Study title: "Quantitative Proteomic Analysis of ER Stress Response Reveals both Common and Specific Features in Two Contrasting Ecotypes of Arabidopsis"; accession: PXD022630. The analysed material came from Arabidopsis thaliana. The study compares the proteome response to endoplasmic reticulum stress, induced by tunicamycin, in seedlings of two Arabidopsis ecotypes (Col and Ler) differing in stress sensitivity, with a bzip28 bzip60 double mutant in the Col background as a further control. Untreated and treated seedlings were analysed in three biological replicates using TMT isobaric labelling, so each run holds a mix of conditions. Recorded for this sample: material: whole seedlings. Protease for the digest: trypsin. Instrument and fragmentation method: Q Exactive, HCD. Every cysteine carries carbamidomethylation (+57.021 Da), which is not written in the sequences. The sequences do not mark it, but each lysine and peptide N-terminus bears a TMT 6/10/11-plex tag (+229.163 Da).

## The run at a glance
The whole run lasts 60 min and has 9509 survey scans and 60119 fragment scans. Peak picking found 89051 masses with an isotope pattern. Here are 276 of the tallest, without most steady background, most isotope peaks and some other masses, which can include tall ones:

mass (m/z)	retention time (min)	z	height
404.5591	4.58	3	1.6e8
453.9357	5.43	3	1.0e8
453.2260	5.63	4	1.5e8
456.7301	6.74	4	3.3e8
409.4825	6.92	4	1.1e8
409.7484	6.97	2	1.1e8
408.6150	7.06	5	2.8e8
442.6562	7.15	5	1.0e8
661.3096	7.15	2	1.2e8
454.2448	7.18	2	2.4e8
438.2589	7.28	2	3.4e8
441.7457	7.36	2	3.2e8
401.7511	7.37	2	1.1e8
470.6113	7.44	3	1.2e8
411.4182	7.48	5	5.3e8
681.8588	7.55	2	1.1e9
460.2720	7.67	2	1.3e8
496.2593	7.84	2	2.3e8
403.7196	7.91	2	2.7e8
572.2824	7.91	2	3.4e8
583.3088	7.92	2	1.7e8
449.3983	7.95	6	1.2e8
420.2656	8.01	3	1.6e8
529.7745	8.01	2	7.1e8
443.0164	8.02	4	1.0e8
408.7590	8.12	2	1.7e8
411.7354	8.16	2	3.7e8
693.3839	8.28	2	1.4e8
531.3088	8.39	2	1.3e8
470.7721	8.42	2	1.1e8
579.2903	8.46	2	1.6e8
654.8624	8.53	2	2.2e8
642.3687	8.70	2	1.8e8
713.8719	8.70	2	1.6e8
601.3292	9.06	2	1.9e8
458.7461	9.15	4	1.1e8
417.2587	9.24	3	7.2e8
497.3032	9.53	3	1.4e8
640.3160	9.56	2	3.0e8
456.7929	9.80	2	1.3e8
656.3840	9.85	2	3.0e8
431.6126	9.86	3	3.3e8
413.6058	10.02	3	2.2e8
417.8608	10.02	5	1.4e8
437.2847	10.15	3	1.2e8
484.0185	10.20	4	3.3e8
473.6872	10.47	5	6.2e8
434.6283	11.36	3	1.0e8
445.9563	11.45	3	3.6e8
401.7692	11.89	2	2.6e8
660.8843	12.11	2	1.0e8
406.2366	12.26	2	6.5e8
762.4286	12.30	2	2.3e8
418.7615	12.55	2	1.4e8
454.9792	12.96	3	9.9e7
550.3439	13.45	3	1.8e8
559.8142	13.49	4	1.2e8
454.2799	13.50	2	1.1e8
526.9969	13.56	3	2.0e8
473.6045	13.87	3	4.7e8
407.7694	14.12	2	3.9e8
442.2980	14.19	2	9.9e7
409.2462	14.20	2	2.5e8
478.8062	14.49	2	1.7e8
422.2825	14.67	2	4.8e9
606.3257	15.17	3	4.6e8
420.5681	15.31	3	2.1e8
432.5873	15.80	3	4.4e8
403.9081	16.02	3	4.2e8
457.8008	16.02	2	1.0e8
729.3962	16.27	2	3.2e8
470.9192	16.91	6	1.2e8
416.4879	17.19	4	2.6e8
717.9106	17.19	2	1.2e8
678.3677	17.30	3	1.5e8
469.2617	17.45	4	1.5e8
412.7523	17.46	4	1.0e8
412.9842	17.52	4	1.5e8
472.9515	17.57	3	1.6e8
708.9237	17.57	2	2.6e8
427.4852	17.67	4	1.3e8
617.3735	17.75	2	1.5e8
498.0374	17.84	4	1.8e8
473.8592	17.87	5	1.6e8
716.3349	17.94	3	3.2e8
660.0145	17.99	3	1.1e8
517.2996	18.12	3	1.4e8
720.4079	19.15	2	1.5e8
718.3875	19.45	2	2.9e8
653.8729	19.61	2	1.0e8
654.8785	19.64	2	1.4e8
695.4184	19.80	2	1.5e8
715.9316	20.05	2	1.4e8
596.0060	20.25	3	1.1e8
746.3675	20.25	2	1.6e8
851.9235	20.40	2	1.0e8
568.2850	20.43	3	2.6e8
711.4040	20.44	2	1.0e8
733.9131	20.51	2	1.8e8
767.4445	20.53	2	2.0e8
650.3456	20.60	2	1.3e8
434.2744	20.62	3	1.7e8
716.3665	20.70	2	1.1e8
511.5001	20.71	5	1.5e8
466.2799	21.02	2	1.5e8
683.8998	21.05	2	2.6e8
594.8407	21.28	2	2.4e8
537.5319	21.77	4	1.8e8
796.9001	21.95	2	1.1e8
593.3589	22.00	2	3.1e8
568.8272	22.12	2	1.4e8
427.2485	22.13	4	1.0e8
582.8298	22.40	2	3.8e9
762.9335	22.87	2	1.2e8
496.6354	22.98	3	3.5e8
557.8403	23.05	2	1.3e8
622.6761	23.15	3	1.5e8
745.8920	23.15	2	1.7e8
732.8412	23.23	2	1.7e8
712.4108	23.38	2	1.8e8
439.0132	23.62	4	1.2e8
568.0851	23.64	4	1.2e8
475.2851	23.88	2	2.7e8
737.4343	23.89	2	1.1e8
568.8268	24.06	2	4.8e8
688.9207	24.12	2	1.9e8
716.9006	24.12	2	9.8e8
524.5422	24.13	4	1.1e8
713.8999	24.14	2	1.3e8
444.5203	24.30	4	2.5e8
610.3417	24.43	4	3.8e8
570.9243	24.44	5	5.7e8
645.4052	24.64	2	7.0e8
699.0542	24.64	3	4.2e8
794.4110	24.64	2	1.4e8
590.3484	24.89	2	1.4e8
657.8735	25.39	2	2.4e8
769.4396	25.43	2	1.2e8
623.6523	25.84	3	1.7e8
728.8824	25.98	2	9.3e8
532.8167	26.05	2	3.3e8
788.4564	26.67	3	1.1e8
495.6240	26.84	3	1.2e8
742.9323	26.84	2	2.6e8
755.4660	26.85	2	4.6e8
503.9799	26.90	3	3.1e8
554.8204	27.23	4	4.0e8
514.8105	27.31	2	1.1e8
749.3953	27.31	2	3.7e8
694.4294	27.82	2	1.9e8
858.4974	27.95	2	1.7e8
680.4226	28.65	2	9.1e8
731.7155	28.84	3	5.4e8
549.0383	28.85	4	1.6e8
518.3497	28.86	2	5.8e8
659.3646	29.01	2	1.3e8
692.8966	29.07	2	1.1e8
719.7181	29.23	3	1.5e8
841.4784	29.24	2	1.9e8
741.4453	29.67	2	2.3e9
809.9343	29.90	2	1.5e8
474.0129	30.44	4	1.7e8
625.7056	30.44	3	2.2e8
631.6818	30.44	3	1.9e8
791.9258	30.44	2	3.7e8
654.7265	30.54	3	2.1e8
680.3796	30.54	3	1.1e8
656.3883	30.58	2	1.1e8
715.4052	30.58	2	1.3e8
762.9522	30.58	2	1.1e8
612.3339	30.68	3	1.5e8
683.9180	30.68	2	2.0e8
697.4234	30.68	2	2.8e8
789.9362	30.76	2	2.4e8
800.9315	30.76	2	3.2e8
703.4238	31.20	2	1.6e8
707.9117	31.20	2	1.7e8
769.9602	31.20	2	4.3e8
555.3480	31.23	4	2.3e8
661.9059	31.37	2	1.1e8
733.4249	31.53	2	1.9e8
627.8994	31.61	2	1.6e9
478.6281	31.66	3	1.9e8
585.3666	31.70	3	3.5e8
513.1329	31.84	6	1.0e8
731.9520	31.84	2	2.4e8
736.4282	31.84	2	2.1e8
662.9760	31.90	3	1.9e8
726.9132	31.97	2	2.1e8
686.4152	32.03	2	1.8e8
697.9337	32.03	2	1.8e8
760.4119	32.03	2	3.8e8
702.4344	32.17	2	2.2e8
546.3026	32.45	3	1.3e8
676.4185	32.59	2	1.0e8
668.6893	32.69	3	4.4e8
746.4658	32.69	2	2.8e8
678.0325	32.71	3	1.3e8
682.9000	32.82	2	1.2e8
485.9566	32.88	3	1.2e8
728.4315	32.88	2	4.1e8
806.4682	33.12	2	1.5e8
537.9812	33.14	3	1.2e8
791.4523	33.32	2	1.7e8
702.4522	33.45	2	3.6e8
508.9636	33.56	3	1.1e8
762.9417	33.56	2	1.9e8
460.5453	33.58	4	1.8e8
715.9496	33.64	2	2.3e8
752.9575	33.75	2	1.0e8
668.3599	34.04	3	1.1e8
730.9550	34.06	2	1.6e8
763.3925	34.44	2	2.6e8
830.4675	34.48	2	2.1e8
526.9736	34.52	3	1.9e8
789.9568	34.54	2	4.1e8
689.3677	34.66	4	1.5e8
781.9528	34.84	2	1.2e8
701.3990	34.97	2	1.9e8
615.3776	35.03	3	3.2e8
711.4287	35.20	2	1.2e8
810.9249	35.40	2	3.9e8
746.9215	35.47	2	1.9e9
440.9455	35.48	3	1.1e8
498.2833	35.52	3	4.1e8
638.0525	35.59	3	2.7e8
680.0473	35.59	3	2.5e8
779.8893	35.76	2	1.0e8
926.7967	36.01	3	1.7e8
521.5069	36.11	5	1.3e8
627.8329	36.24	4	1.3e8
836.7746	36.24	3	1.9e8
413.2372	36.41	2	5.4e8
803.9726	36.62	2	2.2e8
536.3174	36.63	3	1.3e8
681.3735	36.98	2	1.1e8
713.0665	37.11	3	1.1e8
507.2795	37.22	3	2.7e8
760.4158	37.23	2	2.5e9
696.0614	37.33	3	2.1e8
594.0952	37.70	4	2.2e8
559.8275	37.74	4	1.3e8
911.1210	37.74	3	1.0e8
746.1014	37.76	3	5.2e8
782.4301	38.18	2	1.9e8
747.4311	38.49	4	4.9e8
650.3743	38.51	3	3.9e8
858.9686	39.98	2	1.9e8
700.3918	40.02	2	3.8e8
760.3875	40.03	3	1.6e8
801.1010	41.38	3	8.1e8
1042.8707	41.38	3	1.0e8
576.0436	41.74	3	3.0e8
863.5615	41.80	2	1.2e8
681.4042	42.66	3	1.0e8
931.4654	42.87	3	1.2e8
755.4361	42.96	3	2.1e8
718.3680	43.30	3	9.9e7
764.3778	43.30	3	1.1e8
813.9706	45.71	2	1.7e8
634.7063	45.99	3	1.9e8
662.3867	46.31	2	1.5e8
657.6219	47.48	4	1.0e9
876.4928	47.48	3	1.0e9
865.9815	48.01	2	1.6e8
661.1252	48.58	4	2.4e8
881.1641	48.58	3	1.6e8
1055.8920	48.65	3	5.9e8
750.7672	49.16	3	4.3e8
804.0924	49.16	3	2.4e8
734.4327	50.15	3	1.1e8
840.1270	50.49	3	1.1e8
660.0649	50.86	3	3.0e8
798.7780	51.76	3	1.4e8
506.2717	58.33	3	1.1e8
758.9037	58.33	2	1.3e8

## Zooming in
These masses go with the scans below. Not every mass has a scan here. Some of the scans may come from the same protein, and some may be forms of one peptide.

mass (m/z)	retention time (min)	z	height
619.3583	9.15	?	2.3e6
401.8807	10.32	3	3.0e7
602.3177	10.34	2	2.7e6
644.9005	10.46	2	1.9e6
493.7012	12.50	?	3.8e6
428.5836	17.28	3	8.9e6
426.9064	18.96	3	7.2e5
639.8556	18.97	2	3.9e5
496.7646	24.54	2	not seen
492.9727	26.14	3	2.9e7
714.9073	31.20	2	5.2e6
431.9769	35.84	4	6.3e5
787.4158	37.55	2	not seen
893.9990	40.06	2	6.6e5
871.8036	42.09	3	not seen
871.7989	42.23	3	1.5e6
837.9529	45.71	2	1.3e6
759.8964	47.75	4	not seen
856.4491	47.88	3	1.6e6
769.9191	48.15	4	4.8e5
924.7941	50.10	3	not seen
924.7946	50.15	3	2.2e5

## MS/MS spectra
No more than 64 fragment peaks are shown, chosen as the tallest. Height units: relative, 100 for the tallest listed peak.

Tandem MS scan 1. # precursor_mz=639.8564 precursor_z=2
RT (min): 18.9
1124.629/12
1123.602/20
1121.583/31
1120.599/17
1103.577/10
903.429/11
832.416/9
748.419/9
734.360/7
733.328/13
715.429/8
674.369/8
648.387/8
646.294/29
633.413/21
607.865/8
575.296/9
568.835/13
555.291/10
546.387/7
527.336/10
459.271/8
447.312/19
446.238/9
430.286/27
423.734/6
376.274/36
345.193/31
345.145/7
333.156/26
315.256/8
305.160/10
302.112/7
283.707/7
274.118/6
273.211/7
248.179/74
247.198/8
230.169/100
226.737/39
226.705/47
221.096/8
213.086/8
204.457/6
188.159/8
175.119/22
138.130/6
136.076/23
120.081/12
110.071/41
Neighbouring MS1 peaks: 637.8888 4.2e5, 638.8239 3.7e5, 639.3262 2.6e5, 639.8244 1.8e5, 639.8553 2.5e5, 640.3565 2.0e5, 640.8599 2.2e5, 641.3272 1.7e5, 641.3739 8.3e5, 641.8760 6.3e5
Proposed peptide: DWDSVAK (99%)
Fragment matches: [(376.274, "y1"), (447.312, "y2"), (546.387, "y3"), (633.413, "y4"), (748.419, "y5"), (345.193, "b1"), (646.294, "b3"), (733.328, "b4"), (832.416, "b5"), (903.429, "b6"), (430.286, "y2-NH3"), (230.169, "tag ion")]

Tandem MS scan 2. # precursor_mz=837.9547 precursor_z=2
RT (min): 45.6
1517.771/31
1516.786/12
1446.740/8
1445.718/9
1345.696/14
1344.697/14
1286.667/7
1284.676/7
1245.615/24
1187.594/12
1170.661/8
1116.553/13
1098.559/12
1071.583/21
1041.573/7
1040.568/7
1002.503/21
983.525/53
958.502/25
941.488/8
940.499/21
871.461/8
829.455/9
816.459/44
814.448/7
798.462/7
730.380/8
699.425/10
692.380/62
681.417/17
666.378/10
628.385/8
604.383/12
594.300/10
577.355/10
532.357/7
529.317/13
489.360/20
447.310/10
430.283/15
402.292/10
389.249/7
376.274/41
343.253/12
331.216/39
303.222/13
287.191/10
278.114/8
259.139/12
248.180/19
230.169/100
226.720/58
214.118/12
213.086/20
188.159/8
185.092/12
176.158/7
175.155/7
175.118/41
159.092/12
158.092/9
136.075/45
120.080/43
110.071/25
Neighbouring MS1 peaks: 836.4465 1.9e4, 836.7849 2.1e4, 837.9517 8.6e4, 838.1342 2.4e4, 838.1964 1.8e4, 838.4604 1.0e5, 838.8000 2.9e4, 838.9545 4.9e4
Proposed peptide: TVFDFYNAVLTR (99%)
Fragment matches: [(175.118, "y1"), (389.249, "y3"), (983.525, "y8"), (1098.559, "y9"), (1245.615, "y10"), (1344.697, "y11"), (331.216, "b1"), (430.283, "b2"), (577.355, "b3"), (692.380, "b4"), (1002.503, "b6"), (1116.553, "b7"), (1187.594, "b8"), (1286.667, "b9"), (158.092, "y1-NH3"), (259.139, "y2-NH3"), (303.222, "a1"), (402.292, "a2"), (829.455, "parent-NH3++"), (120.080, "immonium F"), (136.075, "immonium Y"), (230.169, "tag ion"), (1345.696, "y11 13C")]

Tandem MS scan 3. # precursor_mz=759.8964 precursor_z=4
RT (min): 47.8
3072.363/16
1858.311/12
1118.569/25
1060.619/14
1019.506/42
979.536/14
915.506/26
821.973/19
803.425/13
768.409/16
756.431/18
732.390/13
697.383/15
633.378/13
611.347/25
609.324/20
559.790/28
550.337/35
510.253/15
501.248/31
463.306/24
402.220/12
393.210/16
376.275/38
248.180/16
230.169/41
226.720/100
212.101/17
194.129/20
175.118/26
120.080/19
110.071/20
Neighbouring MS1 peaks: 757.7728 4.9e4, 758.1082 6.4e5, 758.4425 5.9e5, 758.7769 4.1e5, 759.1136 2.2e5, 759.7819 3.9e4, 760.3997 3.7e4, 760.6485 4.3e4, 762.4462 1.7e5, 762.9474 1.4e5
Proposed peptide: CLQTASEVVAALSAVNVDPNAM(ox)SSK (90%)
Fragment matches: [(376.275, "y1"), (463.306, "y2"), (550.337, "y3"), (697.383, "y4"), (768.409, "y5"), (732.390, "b4"), (803.425, "b5"), (1019.506, "b7"), (1118.569, "b8"), (633.378, "y4-CH4SO"), (915.506, "y7-CH4SO"), (230.169, "tag ion")]

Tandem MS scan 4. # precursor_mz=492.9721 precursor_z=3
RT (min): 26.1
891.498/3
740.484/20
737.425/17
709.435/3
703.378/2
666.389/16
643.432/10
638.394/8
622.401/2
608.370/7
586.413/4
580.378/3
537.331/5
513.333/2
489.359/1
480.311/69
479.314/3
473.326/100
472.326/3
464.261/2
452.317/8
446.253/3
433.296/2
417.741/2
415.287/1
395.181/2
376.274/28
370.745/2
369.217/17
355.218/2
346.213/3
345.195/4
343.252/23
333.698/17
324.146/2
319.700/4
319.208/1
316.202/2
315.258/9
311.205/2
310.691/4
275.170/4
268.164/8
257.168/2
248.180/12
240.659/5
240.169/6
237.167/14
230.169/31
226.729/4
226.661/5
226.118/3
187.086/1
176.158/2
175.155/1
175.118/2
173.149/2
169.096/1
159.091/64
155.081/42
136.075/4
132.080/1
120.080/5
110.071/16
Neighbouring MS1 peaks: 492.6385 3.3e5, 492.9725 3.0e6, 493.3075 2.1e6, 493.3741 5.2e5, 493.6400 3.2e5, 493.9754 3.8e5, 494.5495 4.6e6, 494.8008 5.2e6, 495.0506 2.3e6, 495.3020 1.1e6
Proposed peptide: IHWAPGLPK (99%)
Fragment matches: [(376.274, "y1"), (473.326, "y2"), (237.167, "y2++"), (586.413, "y3"), (643.432, "y4"), (740.484, "y5"), (370.745, "y5++"), (343.252, "b1"), (480.311, "b2"), (240.659, "b2++"), (666.389, "b3"), (333.698, "b3++"), (737.425, "b4"), (369.217, "b4++"), (417.741, "b5++"), (891.498, "b6"), (446.253, "b6++"), (315.258, "a1"), (452.317, "a2"), (638.394, "a3"), (709.435, "a4"), (155.081, "PG internal"), (169.096, "AP internal"), (226.118, "APG internal"), (268.164, "PGL internal"), (324.146, "HW internal"), (395.181, "HWA internal"), (110.071, "immonium H"), (159.091, "immonium W"), (230.169, "tag ion")]

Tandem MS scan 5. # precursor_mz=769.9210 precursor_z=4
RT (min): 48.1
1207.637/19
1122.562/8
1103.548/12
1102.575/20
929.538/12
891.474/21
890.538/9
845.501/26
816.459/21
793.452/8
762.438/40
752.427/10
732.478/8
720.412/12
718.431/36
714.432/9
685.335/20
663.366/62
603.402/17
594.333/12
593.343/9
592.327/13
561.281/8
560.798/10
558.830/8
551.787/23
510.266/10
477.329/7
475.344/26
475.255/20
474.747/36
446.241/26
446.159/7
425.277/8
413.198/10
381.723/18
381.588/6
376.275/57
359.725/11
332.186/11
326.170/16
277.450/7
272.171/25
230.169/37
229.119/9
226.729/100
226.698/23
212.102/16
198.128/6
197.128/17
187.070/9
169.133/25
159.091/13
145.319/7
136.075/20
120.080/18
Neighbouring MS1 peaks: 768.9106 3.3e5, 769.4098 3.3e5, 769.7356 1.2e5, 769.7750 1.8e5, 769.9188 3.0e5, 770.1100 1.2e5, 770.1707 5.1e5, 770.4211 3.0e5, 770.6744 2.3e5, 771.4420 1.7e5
Proposed peptide: GASFAVEGATLLGAPVESMTLNQQVK (90%)
Fragment matches: [(376.275, "y1"), (475.344, "y2"), (603.402, "y3"), (845.501, "y5"), (592.327, "b4"), (663.366, "b5"), (762.438, "b6"), (891.474, "b7"), (714.432, "y4-NH3"), (1102.575, "b10-H2O"), (326.170, "PVE internal"), (413.198, "PVES internal"), (120.080, "immonium F"), (230.169, "tag ion")]

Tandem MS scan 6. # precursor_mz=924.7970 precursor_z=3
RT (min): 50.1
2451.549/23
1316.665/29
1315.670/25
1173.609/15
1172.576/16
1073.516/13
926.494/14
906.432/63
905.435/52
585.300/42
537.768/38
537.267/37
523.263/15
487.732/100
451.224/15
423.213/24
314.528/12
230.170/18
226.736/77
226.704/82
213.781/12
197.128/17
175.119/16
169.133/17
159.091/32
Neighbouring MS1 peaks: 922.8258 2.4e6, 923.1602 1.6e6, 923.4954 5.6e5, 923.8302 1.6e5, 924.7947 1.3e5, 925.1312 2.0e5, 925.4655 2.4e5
Proposed peptide: SHMPYEVVWVPVVDPIEDFER (90%)
Fragment matches: [(175.119, "y1"), (451.224, "y3"), (905.435, "y7"), (1315.670, "y11"), (585.300, "b3"), (423.213, "b5++"), (487.732, "b6++"), (1073.516, "b7"), (537.267, "b7++"), (169.133, "VP-CO internal"), (197.128, "VP internal"), (159.091, "immonium W"), (230.170, "tag ion"), (537.768, "b7++ 13C"), (1316.665, "y11 13C")]

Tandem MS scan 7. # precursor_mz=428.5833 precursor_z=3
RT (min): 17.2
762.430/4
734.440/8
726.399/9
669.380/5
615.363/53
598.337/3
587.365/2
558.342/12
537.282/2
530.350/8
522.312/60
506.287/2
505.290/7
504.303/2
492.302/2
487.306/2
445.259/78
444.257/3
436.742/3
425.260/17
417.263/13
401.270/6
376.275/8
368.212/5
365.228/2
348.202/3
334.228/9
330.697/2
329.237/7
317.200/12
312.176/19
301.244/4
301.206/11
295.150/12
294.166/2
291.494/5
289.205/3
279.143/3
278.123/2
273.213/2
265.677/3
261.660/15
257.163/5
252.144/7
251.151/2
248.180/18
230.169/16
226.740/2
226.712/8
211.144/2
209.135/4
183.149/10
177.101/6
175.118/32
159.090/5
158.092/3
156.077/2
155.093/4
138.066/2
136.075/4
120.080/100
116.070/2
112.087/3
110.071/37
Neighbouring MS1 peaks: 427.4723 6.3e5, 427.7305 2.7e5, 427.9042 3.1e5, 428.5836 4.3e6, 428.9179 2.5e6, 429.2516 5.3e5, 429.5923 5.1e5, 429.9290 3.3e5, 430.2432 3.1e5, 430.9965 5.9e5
Proposed peptide: SQIGFPIHR (99%)
Fragment matches: [(175.118, "y1"), (312.176, "y2"), (425.260, "y3"), (522.312, "y4"), (261.660, "y4++"), (669.380, "y5"), (726.399, "y6"), (317.200, "b1"), (445.259, "b2"), (558.342, "b3"), (615.363, "b4"), (762.430, "b5"), (158.092, "y1-NH3"), (294.166, "y2-H2O"), (295.150, "y2-NH3"), (504.303, "y4-H2O"), (505.290, "y4-NH3"), (598.337, "b4-NH3"), (289.205, "a1"), (417.263, "a2"), (530.350, "a3"), (587.365, "a4"), (734.440, "a5"), (183.149, "PI-CO internal"), (211.144, "PI internal"), (251.151, "IH internal"), (348.202, "PIH internal"), (110.071, "immonium H"), (112.087, "immonium R-NH3"), (120.080, "immonium F"), (230.169, "tag ion"), (506.287, "y4-NH3 13C")]

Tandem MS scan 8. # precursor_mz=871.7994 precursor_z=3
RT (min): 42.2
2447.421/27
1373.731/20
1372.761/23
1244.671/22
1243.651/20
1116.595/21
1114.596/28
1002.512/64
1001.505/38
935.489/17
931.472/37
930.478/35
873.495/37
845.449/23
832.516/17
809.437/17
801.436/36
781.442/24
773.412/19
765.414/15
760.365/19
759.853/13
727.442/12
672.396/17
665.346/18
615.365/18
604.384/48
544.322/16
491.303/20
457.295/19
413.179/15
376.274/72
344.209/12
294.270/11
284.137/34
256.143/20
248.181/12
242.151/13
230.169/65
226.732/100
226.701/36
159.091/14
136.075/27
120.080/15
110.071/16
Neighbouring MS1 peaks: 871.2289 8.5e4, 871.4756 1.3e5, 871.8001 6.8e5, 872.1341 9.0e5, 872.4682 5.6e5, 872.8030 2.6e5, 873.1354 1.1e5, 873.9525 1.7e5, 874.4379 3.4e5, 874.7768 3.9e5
Proposed peptide: NLSAGEEALQPWEQNILDK (99%)
Fragment matches: [(376.274, "y1"), (491.303, "y2"), (604.384, "y3"), (344.209, "b1"), (457.295, "b2"), (544.322, "b3"), (615.365, "b4"), (672.396, "b5"), (801.436, "b6"), (930.478, "b7"), (1001.505, "b8"), (1114.596, "b9"), (413.179, "PWE internal"), (159.091, "immonium W"), (230.169, "tag ion"), (931.472, "b7 13C")]

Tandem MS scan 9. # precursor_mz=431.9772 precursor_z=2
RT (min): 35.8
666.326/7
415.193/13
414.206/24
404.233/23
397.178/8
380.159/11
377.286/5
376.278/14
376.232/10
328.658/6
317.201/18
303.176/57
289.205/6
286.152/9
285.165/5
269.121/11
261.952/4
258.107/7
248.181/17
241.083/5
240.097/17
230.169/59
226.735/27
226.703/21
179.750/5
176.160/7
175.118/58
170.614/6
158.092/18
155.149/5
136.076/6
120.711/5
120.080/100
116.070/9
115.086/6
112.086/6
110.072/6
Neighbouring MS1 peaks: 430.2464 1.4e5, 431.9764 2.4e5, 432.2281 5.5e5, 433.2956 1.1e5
Proposed peptide: no peptide assigned

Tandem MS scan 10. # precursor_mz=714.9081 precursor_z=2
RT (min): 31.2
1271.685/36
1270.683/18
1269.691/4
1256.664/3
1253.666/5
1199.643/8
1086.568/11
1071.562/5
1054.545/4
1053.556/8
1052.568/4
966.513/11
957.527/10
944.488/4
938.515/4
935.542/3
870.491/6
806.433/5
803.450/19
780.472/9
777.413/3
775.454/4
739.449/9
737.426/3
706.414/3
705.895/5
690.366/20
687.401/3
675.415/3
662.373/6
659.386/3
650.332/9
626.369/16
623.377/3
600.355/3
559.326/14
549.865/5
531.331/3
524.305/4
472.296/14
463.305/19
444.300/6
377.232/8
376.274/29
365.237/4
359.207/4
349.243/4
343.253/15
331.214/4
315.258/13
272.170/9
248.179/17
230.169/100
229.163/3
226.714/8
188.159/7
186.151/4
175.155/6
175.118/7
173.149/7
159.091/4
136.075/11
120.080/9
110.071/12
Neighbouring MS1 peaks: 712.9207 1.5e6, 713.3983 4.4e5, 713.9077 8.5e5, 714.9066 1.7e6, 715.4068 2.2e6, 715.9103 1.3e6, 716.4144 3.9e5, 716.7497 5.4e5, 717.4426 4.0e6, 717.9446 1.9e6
Proposed peptide: LESMLYSK (99%)
Fragment matches: [(376.274, "y1"), (463.305, "y2"), (626.369, "y3"), (739.449, "y4"), (870.491, "y5"), (957.527, "y6"), (1086.568, "y7"), (343.253, "b1"), (472.296, "b2"), (559.326, "b3"), (690.366, "b4"), (803.450, "b5"), (966.513, "b6"), (315.258, "a1"), (444.300, "a2"), (531.331, "a3"), (662.373, "a4"), (775.454, "a5"), (938.515, "a6"), (136.075, "immonium Y"), (230.169, "tag ion")]

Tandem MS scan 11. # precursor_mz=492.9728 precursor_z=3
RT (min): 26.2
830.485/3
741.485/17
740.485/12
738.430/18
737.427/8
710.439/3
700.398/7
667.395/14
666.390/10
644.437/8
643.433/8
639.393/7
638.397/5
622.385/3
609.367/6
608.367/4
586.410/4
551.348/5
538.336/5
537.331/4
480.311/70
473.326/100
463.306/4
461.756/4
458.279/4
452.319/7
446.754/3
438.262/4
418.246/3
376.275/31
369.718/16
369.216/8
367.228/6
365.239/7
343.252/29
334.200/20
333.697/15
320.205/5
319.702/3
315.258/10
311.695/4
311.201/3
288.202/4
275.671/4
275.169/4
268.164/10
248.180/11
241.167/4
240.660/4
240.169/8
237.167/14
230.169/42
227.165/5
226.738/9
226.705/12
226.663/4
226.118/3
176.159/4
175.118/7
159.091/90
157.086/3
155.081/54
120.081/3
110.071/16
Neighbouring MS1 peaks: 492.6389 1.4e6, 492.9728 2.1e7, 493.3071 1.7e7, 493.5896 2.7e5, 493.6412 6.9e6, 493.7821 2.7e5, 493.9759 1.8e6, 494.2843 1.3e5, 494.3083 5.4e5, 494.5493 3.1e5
The same precursor as scan 4 and at about the same time. Shared peaks include that scan's b4, b4++, y1, y2, y2++, y3, y4 and y5.
Proposed peptide: IHWAPGLPK (99%)
Fragment matches: [(376.275, "y1"), (473.326, "y2"), (237.167, "y2++"), (586.410, "y3"), (643.433, "y4"), (740.485, "y5"), (343.252, "b1"), (480.311, "b2"), (240.660, "b2++"), (666.390, "b3"), (333.697, "b3++"), (737.427, "b4"), (369.216, "b4++"), (315.258, "a1"), (452.319, "a2"), (638.397, "a3"), (155.081, "PG internal"), (226.118, "APG internal"), (268.164, "PGL internal"), (110.071, "immonium H"), (159.091, "immonium W"), (230.169, "tag ion")]

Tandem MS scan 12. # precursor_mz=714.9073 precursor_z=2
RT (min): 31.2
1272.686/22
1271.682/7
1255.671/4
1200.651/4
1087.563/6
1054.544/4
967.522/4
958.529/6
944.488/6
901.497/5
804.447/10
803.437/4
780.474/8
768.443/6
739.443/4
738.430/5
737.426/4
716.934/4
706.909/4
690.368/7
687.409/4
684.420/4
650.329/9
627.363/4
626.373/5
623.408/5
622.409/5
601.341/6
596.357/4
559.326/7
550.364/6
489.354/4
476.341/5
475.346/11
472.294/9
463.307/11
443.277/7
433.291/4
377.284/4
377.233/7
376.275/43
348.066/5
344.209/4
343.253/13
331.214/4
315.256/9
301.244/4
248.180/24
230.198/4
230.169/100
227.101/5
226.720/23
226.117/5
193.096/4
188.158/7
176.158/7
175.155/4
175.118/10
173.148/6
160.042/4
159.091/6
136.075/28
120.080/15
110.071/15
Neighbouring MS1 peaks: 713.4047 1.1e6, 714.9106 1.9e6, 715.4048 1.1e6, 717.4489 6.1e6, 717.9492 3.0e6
Same precursor as scan 10 and at about the same time. Shared peaks include scan 10's b1, b2, b3, b4, y1, y2, y3 and y4.
Proposed peptide: LESMLYSK (99%)
Fragment matches: [(376.275, "y1"), (463.307, "y2"), (626.373, "y3"), (739.443, "y4"), (343.253, "b1"), (472.294, "b2"), (559.326, "b3"), (690.368, "b4"), (315.256, "a1"), (136.075, "immonium Y"), (230.169, "tag ion"), (377.284, "y1 13C")]

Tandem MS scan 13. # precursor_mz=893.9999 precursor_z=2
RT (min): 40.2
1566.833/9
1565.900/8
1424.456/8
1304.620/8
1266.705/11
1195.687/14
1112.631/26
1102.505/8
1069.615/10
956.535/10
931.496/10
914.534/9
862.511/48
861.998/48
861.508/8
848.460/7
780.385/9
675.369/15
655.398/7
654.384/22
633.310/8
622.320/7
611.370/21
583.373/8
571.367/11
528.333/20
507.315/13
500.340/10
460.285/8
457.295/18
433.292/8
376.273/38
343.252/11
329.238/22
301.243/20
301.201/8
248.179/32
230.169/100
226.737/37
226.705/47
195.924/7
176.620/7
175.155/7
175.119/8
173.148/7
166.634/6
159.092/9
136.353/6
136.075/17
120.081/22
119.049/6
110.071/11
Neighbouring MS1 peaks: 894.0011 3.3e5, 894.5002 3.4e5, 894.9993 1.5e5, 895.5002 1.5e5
Proposed peptide: VQAM(ox)PTFIFMK (99%)
Fragment matches: [(376.273, "y1"), (507.315, "y2"), (654.384, "y3"), (914.534, "y5"), (1112.631, "y7"), (329.238, "b1"), (457.295, "b2"), (528.333, "b3"), (675.369, "b4"), (1195.687, "y8-CH4SO"), (1266.705, "y9-CH4SO"), (611.370, "b4-CH4SO"), (956.535, "b7-CH4SO"), (1069.615, "b8-CH4SO"), (301.243, "a1"), (500.340, "a3"), (861.998, "parent-CH4SO++"), (120.081, "immonium F"), (230.169, "tag ion"), (655.398, "y3 13C"), (862.511, "parent-CH4SO++ 13C")]

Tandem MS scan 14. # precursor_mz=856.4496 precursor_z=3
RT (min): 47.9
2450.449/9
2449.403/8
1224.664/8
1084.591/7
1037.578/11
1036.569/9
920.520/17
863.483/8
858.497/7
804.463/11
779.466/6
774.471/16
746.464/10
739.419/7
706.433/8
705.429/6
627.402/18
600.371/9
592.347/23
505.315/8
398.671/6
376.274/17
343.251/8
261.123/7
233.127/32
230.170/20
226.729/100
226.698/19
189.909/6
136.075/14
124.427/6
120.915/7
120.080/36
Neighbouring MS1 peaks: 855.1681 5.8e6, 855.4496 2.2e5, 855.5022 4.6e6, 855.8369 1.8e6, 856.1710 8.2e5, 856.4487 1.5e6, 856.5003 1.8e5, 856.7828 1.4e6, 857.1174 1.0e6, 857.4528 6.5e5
Proposed peptide: LGINFFDTSPYYGGTLSEK (99%)
Fragment matches: [(376.274, "y1"), (505.315, "y2"), (592.347, "y3"), (705.429, "y4"), (863.483, "y6"), (920.520, "y7"), (343.251, "b1"), (627.402, "b4"), (774.471, "b5"), (1036.569, "b7"), (1224.664, "b9"), (746.464, "a5"), (120.080, "immonium F"), (136.075, "immonium Y"), (230.170, "tag ion"), (1037.578, "b7 13C")]

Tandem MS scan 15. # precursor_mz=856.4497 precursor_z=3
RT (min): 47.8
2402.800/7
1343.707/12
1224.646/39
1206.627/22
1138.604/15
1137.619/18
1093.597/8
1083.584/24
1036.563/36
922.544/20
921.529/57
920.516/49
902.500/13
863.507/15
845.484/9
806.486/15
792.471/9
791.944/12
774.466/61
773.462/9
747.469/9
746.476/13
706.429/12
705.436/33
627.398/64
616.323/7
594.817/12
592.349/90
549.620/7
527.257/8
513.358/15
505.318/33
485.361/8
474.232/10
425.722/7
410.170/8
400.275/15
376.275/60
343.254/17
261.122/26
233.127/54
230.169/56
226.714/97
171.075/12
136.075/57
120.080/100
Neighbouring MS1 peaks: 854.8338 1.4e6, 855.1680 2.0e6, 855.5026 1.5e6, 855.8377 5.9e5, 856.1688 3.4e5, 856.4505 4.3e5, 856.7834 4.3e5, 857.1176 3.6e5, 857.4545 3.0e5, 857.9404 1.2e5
The same precursor as scan 14 and at about the same time. Shared peaks include scan 14's b5, b7, b9, y1, y2, y3, y4 and y7.
Proposed peptide: LGINFFDTSPYYGGTLSEK (99%)
Fragment matches: [(376.275, "y1"), (505.318, "y2"), (592.349, "y3"), (705.436, "y4"), (806.486, "y5"), (863.507, "y6"), (920.516, "y7"), (1083.584, "y8"), (1343.707, "y10"), (343.254, "b1"), (400.275, "b2"), (513.358, "b3"), (627.398, "b4"), (774.466, "b5"), (921.529, "b6"), (1036.563, "b7"), (1137.619, "b8"), (1224.646, "b9"), (845.484, "y6-H2O"), (902.500, "y7-H2O"), (1206.627, "b9-H2O"), (485.361, "a3"), (746.476, "a5"), (233.127, "PY-CO internal"), (261.122, "PY internal"), (410.170, "FFD internal"), (120.080, "immonium F"), (136.075, "immonium Y"), (230.169, "tag ion"), (706.429, "y4 13C"), (747.469, "a5 13C"), (922.544, "b6 13C"), (1138.604, "b8 13C")]

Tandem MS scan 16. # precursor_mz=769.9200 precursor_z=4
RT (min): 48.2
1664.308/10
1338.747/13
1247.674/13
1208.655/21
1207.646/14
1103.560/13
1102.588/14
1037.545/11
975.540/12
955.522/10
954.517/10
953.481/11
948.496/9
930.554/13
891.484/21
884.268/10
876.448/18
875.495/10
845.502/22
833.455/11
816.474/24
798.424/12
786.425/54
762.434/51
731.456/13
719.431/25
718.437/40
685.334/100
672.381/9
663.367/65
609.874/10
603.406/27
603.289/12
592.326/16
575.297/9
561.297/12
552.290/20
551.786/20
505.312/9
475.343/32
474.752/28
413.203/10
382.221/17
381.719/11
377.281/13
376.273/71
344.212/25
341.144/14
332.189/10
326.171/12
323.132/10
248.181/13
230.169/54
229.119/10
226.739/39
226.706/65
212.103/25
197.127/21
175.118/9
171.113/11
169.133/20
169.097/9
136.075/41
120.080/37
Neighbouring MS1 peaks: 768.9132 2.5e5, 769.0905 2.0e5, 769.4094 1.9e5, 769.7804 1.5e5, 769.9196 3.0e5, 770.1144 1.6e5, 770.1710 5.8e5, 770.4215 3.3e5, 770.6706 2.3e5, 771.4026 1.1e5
Same precursor as scan 5 and at about the same time. Shared peaks include scan 5's b4, b5, b6, b7, y1, y2, y3 and y5.
Proposed peptide: GASFAVEGATLLGAPVESMTLNQQVK (90%)
Fragment matches: [(376.273, "y1"), (475.343, "y2"), (603.406, "y3"), (731.456, "y4"), (845.502, "y5"), (1207.646, "y21++"), (592.326, "b4"), (663.367, "b5"), (762.434, "b6"), (891.484, "b7"), (948.496, "b8"), (1102.588, "b10-H2O"), (326.171, "PVE internal"), (413.203, "PVES internal"), (120.080, "immonium F"), (230.169, "tag ion"), (377.281, "y1 13C")]

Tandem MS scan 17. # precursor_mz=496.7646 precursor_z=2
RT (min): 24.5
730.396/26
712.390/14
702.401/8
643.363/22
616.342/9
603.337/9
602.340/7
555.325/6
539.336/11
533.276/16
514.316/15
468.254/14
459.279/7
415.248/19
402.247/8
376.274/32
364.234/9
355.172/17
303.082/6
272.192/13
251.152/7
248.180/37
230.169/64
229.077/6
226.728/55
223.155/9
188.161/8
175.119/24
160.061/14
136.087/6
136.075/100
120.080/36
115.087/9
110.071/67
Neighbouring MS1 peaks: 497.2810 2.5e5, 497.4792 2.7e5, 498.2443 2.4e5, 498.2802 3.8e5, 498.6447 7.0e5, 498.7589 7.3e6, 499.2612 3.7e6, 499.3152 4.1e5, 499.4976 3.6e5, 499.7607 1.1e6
Proposed peptide: unassigned

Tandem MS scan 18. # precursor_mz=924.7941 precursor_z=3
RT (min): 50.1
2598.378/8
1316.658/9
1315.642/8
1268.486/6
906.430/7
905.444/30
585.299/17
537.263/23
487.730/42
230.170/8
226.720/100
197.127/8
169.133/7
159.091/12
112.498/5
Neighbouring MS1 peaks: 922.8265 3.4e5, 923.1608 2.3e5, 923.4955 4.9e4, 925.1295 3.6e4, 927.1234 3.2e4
The same precursor as scan 6 and at about the same time. Recurring here: scan 6's b3, b6++, b7++, y7 and y11.
Proposed peptide: SHMPYEVVWVPVVDPIEDFER (90%)
Fragment matches: [(905.444, "y7"), (1315.642, "y11"), (585.299, "b3"), (487.730, "b6++"), (537.263, "b7++"), (169.133, "VP-CO internal"), (197.127, "VP internal"), (159.091, "immonium W"), (230.170, "tag ion"), (1316.658, "y11 13C")]

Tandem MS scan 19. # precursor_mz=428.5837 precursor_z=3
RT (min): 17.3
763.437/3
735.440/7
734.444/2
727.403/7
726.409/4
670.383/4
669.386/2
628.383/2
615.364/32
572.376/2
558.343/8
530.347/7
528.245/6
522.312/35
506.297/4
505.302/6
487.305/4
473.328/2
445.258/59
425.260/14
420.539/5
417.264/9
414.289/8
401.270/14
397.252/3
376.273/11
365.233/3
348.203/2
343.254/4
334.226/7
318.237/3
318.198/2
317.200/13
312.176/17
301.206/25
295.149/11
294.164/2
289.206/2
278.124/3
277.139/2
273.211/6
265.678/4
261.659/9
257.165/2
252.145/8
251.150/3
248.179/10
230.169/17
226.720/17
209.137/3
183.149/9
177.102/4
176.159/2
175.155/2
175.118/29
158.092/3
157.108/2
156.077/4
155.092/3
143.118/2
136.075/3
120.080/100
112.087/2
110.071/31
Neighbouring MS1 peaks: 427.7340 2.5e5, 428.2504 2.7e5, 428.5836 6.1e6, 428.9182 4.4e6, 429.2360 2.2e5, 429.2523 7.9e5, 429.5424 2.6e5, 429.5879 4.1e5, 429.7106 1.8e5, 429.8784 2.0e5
The same precursor as scan 7 and at about the same time. Recurring here: that scan's b3, b4, y1, y2, y3, y4, y4++ and y5.
Proposed peptide: SQIGFPIHR (99%)
Fragment matches: [(175.118, "y1"), (312.176, "y2"), (425.260, "y3"), (522.312, "y4"), (261.659, "y4++"), (669.386, "y5"), (317.200, "b1"), (445.258, "b2"), (558.343, "b3"), (615.364, "b4"), (157.108, "y1-H2O"), (158.092, "y1-NH3"), (294.164, "y2-H2O"), (295.149, "y2-NH3"), (289.206, "a1"), (417.264, "a2"), (530.347, "a3"), (251.150, "IH internal"), (348.203, "PIH internal"), (110.071, "immonium H"), (112.087, "immonium R-NH3"), (120.080, "immonium F"), (230.169, "tag ion"), (318.198, "b1 13C")]

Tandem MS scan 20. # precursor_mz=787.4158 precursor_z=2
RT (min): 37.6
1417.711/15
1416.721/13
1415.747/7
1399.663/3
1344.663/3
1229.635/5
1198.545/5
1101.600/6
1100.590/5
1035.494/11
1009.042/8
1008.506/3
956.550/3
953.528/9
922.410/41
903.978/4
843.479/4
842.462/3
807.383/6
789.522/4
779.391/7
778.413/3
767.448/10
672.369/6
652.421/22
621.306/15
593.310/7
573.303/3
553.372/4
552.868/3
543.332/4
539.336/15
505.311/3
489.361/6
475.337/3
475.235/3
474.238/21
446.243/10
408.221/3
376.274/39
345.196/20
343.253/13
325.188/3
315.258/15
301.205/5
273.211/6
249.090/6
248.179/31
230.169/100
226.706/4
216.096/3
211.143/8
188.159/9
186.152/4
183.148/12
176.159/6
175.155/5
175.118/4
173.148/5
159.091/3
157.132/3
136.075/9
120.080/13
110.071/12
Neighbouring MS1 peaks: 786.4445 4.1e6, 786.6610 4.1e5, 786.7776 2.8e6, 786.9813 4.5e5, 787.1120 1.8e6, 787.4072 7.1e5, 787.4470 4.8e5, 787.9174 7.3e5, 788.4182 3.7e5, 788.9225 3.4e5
Proposed peptide: DEFWDLYK (99%)
Fragment matches: [(376.274, "y1"), (539.336, "y2"), (652.421, "y3"), (767.448, "y4"), (953.528, "y5"), (1100.590, "y6"), (1229.635, "y7"), (345.196, "b1"), (474.238, "b2"), (621.306, "b3"), (807.383, "b4"), (922.410, "b5"), (1035.494, "b6"), (446.243, "a2"), (593.310, "a3"), (779.391, "a4"), (778.413, "parent-H2O++"), (120.080, "immonium F"), (136.075, "immonium Y"), (159.091, "immonium W"), (230.169, "tag ion"), (475.235, "b2 13C"), (1101.600, "y6 13C")]

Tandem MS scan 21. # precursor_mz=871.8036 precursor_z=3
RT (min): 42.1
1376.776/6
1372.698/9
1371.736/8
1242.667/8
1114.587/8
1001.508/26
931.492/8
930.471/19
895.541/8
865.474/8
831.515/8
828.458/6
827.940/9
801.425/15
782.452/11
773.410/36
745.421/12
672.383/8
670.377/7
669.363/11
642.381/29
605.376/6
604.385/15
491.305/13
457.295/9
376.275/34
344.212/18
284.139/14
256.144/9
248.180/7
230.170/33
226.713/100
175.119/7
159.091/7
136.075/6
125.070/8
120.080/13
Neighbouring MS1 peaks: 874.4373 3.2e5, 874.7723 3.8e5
Same precursor as scan 8 and at about the same time. The peaks in common include that scan's b5, b6, b7, b8, b9, y1, y2 and y3.
Proposed peptide: NLSAGEEALQPWEQNILDK (90%)
Fragment matches: [(376.275, "y1"), (491.305, "y2"), (604.385, "y3"), (831.515, "y5"), (1371.736, "y9"), (344.212, "b1"), (457.295, "b2"), (672.383, "b5"), (801.425, "b6"), (930.471, "b7"), (1001.508, "b8"), (1114.587, "b9"), (1242.667, "b10"), (159.091, "immonium W"), (230.170, "tag ion")]

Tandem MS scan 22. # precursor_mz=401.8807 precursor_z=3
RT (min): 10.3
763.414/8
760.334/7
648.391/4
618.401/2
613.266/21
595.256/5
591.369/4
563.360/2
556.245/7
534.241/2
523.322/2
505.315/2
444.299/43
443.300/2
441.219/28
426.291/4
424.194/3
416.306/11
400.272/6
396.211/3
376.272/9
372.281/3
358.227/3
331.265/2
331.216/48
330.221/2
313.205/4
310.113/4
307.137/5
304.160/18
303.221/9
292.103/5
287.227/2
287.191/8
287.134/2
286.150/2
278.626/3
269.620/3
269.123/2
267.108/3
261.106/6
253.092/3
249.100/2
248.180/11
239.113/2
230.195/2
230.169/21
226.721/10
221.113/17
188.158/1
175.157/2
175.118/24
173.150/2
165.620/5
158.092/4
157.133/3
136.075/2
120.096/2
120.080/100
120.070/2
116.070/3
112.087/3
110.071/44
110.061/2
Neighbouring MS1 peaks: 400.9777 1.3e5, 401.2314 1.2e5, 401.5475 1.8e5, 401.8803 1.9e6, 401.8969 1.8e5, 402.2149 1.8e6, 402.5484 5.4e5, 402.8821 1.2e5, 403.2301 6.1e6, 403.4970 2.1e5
Proposed peptide: TLFGDHER (99%)
Fragment matches: [(175.118, "y1"), (304.160, "y2"), (441.219, "y3"), (221.113, "y3++"), (556.245, "y4"), (278.626, "y4++"), (613.266, "y5"), (307.137, "y5++"), (760.334, "y6"), (331.216, "b1"), (444.299, "b2"), (591.369, "b3"), (648.391, "b4"), (763.414, "b5"), (158.092, "y1-NH3"), (286.150, "y2-H2O"), (287.134, "y2-NH3"), (424.194, "y3-NH3"), (269.620, "y4-H2O++"), (595.256, "y5-H2O"), (426.291, "b2-H2O"), (303.221, "a1"), (416.306, "a2"), (239.113, "HE-CO internal"), (249.100, "HE-H2O internal"), (253.092, "DH internal"), (267.108, "HE internal"), (310.113, "GDH internal"), (110.071, "immonium H"), (112.087, "immonium R-NH3"), (120.080, "immonium F"), (230.169, "tag ion")]

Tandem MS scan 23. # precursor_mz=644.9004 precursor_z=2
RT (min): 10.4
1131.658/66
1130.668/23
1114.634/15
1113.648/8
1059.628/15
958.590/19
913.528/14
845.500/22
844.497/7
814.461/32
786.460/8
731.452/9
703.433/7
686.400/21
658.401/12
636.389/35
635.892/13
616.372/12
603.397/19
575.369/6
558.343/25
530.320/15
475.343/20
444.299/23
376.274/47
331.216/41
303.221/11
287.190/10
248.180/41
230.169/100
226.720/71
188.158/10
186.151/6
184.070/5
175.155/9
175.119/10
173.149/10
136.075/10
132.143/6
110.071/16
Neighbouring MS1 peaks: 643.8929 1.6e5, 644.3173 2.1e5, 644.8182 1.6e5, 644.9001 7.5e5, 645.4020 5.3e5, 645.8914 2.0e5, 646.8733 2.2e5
Against scan 16, this peptide measures about 1787.86 Da lighter. Shared peaks include that scan's y1, y2, y3, y4 and y5.
Proposed peptide: TLNQQVK (99%)
Fragment matches: [(376.274, "y1"), (475.343, "y2"), (603.397, "y3"), (731.452, "y4"), (845.500, "y5"), (958.590, "y6"), (331.216, "b1"), (444.299, "b2"), (558.343, "b3"), (686.400, "b4"), (814.461, "b5"), (913.528, "b6"), (303.221, "a1"), (658.401, "a4"), (786.460, "a5"), (635.892, "parent-H2O++"), (636.389, "parent-NH3++"), (230.169, "tag ion")]

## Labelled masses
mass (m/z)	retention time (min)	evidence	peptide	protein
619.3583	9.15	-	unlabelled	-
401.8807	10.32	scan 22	TLFGDHER	ACS
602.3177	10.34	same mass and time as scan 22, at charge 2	TLFGDHER	ACS
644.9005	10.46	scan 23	TLNQQVK	GLL22
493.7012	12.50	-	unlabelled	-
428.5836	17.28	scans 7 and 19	SQIGFPIHR	Phosphoglycerate mutase family protein (A0A1I9LN21)
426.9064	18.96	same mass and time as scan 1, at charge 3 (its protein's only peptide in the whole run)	DWDSVAK	At1g21900 (or a close relative) (rests on one peptide)
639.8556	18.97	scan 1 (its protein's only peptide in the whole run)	DWDSVAK	At1g21900 (or a close relative) (rests on one peptide)
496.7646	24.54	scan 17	unlabelled	-
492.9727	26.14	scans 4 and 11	IHWAPGLPK	ACS
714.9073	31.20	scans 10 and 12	LESMLYSK	SEOB
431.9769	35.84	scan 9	unlabelled	-
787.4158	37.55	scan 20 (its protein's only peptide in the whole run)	DEFWDLYK	hypothetical protein (A0A7G2EFV0) (rests on one peptide)
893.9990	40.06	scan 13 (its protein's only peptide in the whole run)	VQAM(ox)PTFIFMK	TRX3 (rests on one peptide)
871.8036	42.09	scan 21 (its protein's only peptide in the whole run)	NLSAGEEALQPWEQNILDK	VTE4 (rests on one peptide)
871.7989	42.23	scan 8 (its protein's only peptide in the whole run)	NLSAGEEALQPWEQNILDK	VTE4 (rests on one peptide)
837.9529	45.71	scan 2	TVFDFYNAVLTR	GLL22
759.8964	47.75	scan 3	CLQTASEVVAALSAVNVDPNAM(ox)SSK	Phosphoglycerate mutase family protein (A0A1I9LN21)
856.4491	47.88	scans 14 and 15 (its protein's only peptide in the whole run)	LGINFFDTSPYYGGTLSEK	LGALDH (rests on one peptide)
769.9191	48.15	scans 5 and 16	GASFAVEGATLLGAPVESMTLNQQVK	GLL22
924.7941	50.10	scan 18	SHMPYEVVWVPVVDPIEDFER	SEOB
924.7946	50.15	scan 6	SHMPYEVVWVPVVDPIEDFER	SEOB

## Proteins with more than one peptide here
- Scans 2, 5, 16 and 23: 3 peptides of GDSL esterase/lipase 22 (GLL22, Q1H583). These scans cover residues 109-134 and 264-275 of its 391 residues.
- Scans 3, 7 and 19: 2 peptides of Phosphoglycerate mutase family protein (At3g60450, A0A1I9LN21). These scans cover residues 92-100 and 109-133 of its 306 residues.
- Scans 4, 11 and 22: 2 peptides of Acetyl-coenzyme A synthetase, chloroplastic/glyoxysomal (ACS, B9DGD6). These scans cover residues 572-579 and 692-700 of its 743 residues.
- Scans 6, 10, 12 and 18: 2 peptides of Protein SIEVE ELEMENT OCCLUSION B (SEOB, Q9SS87). These scans cover residues 394-414 and 599-606 of its 740 residues.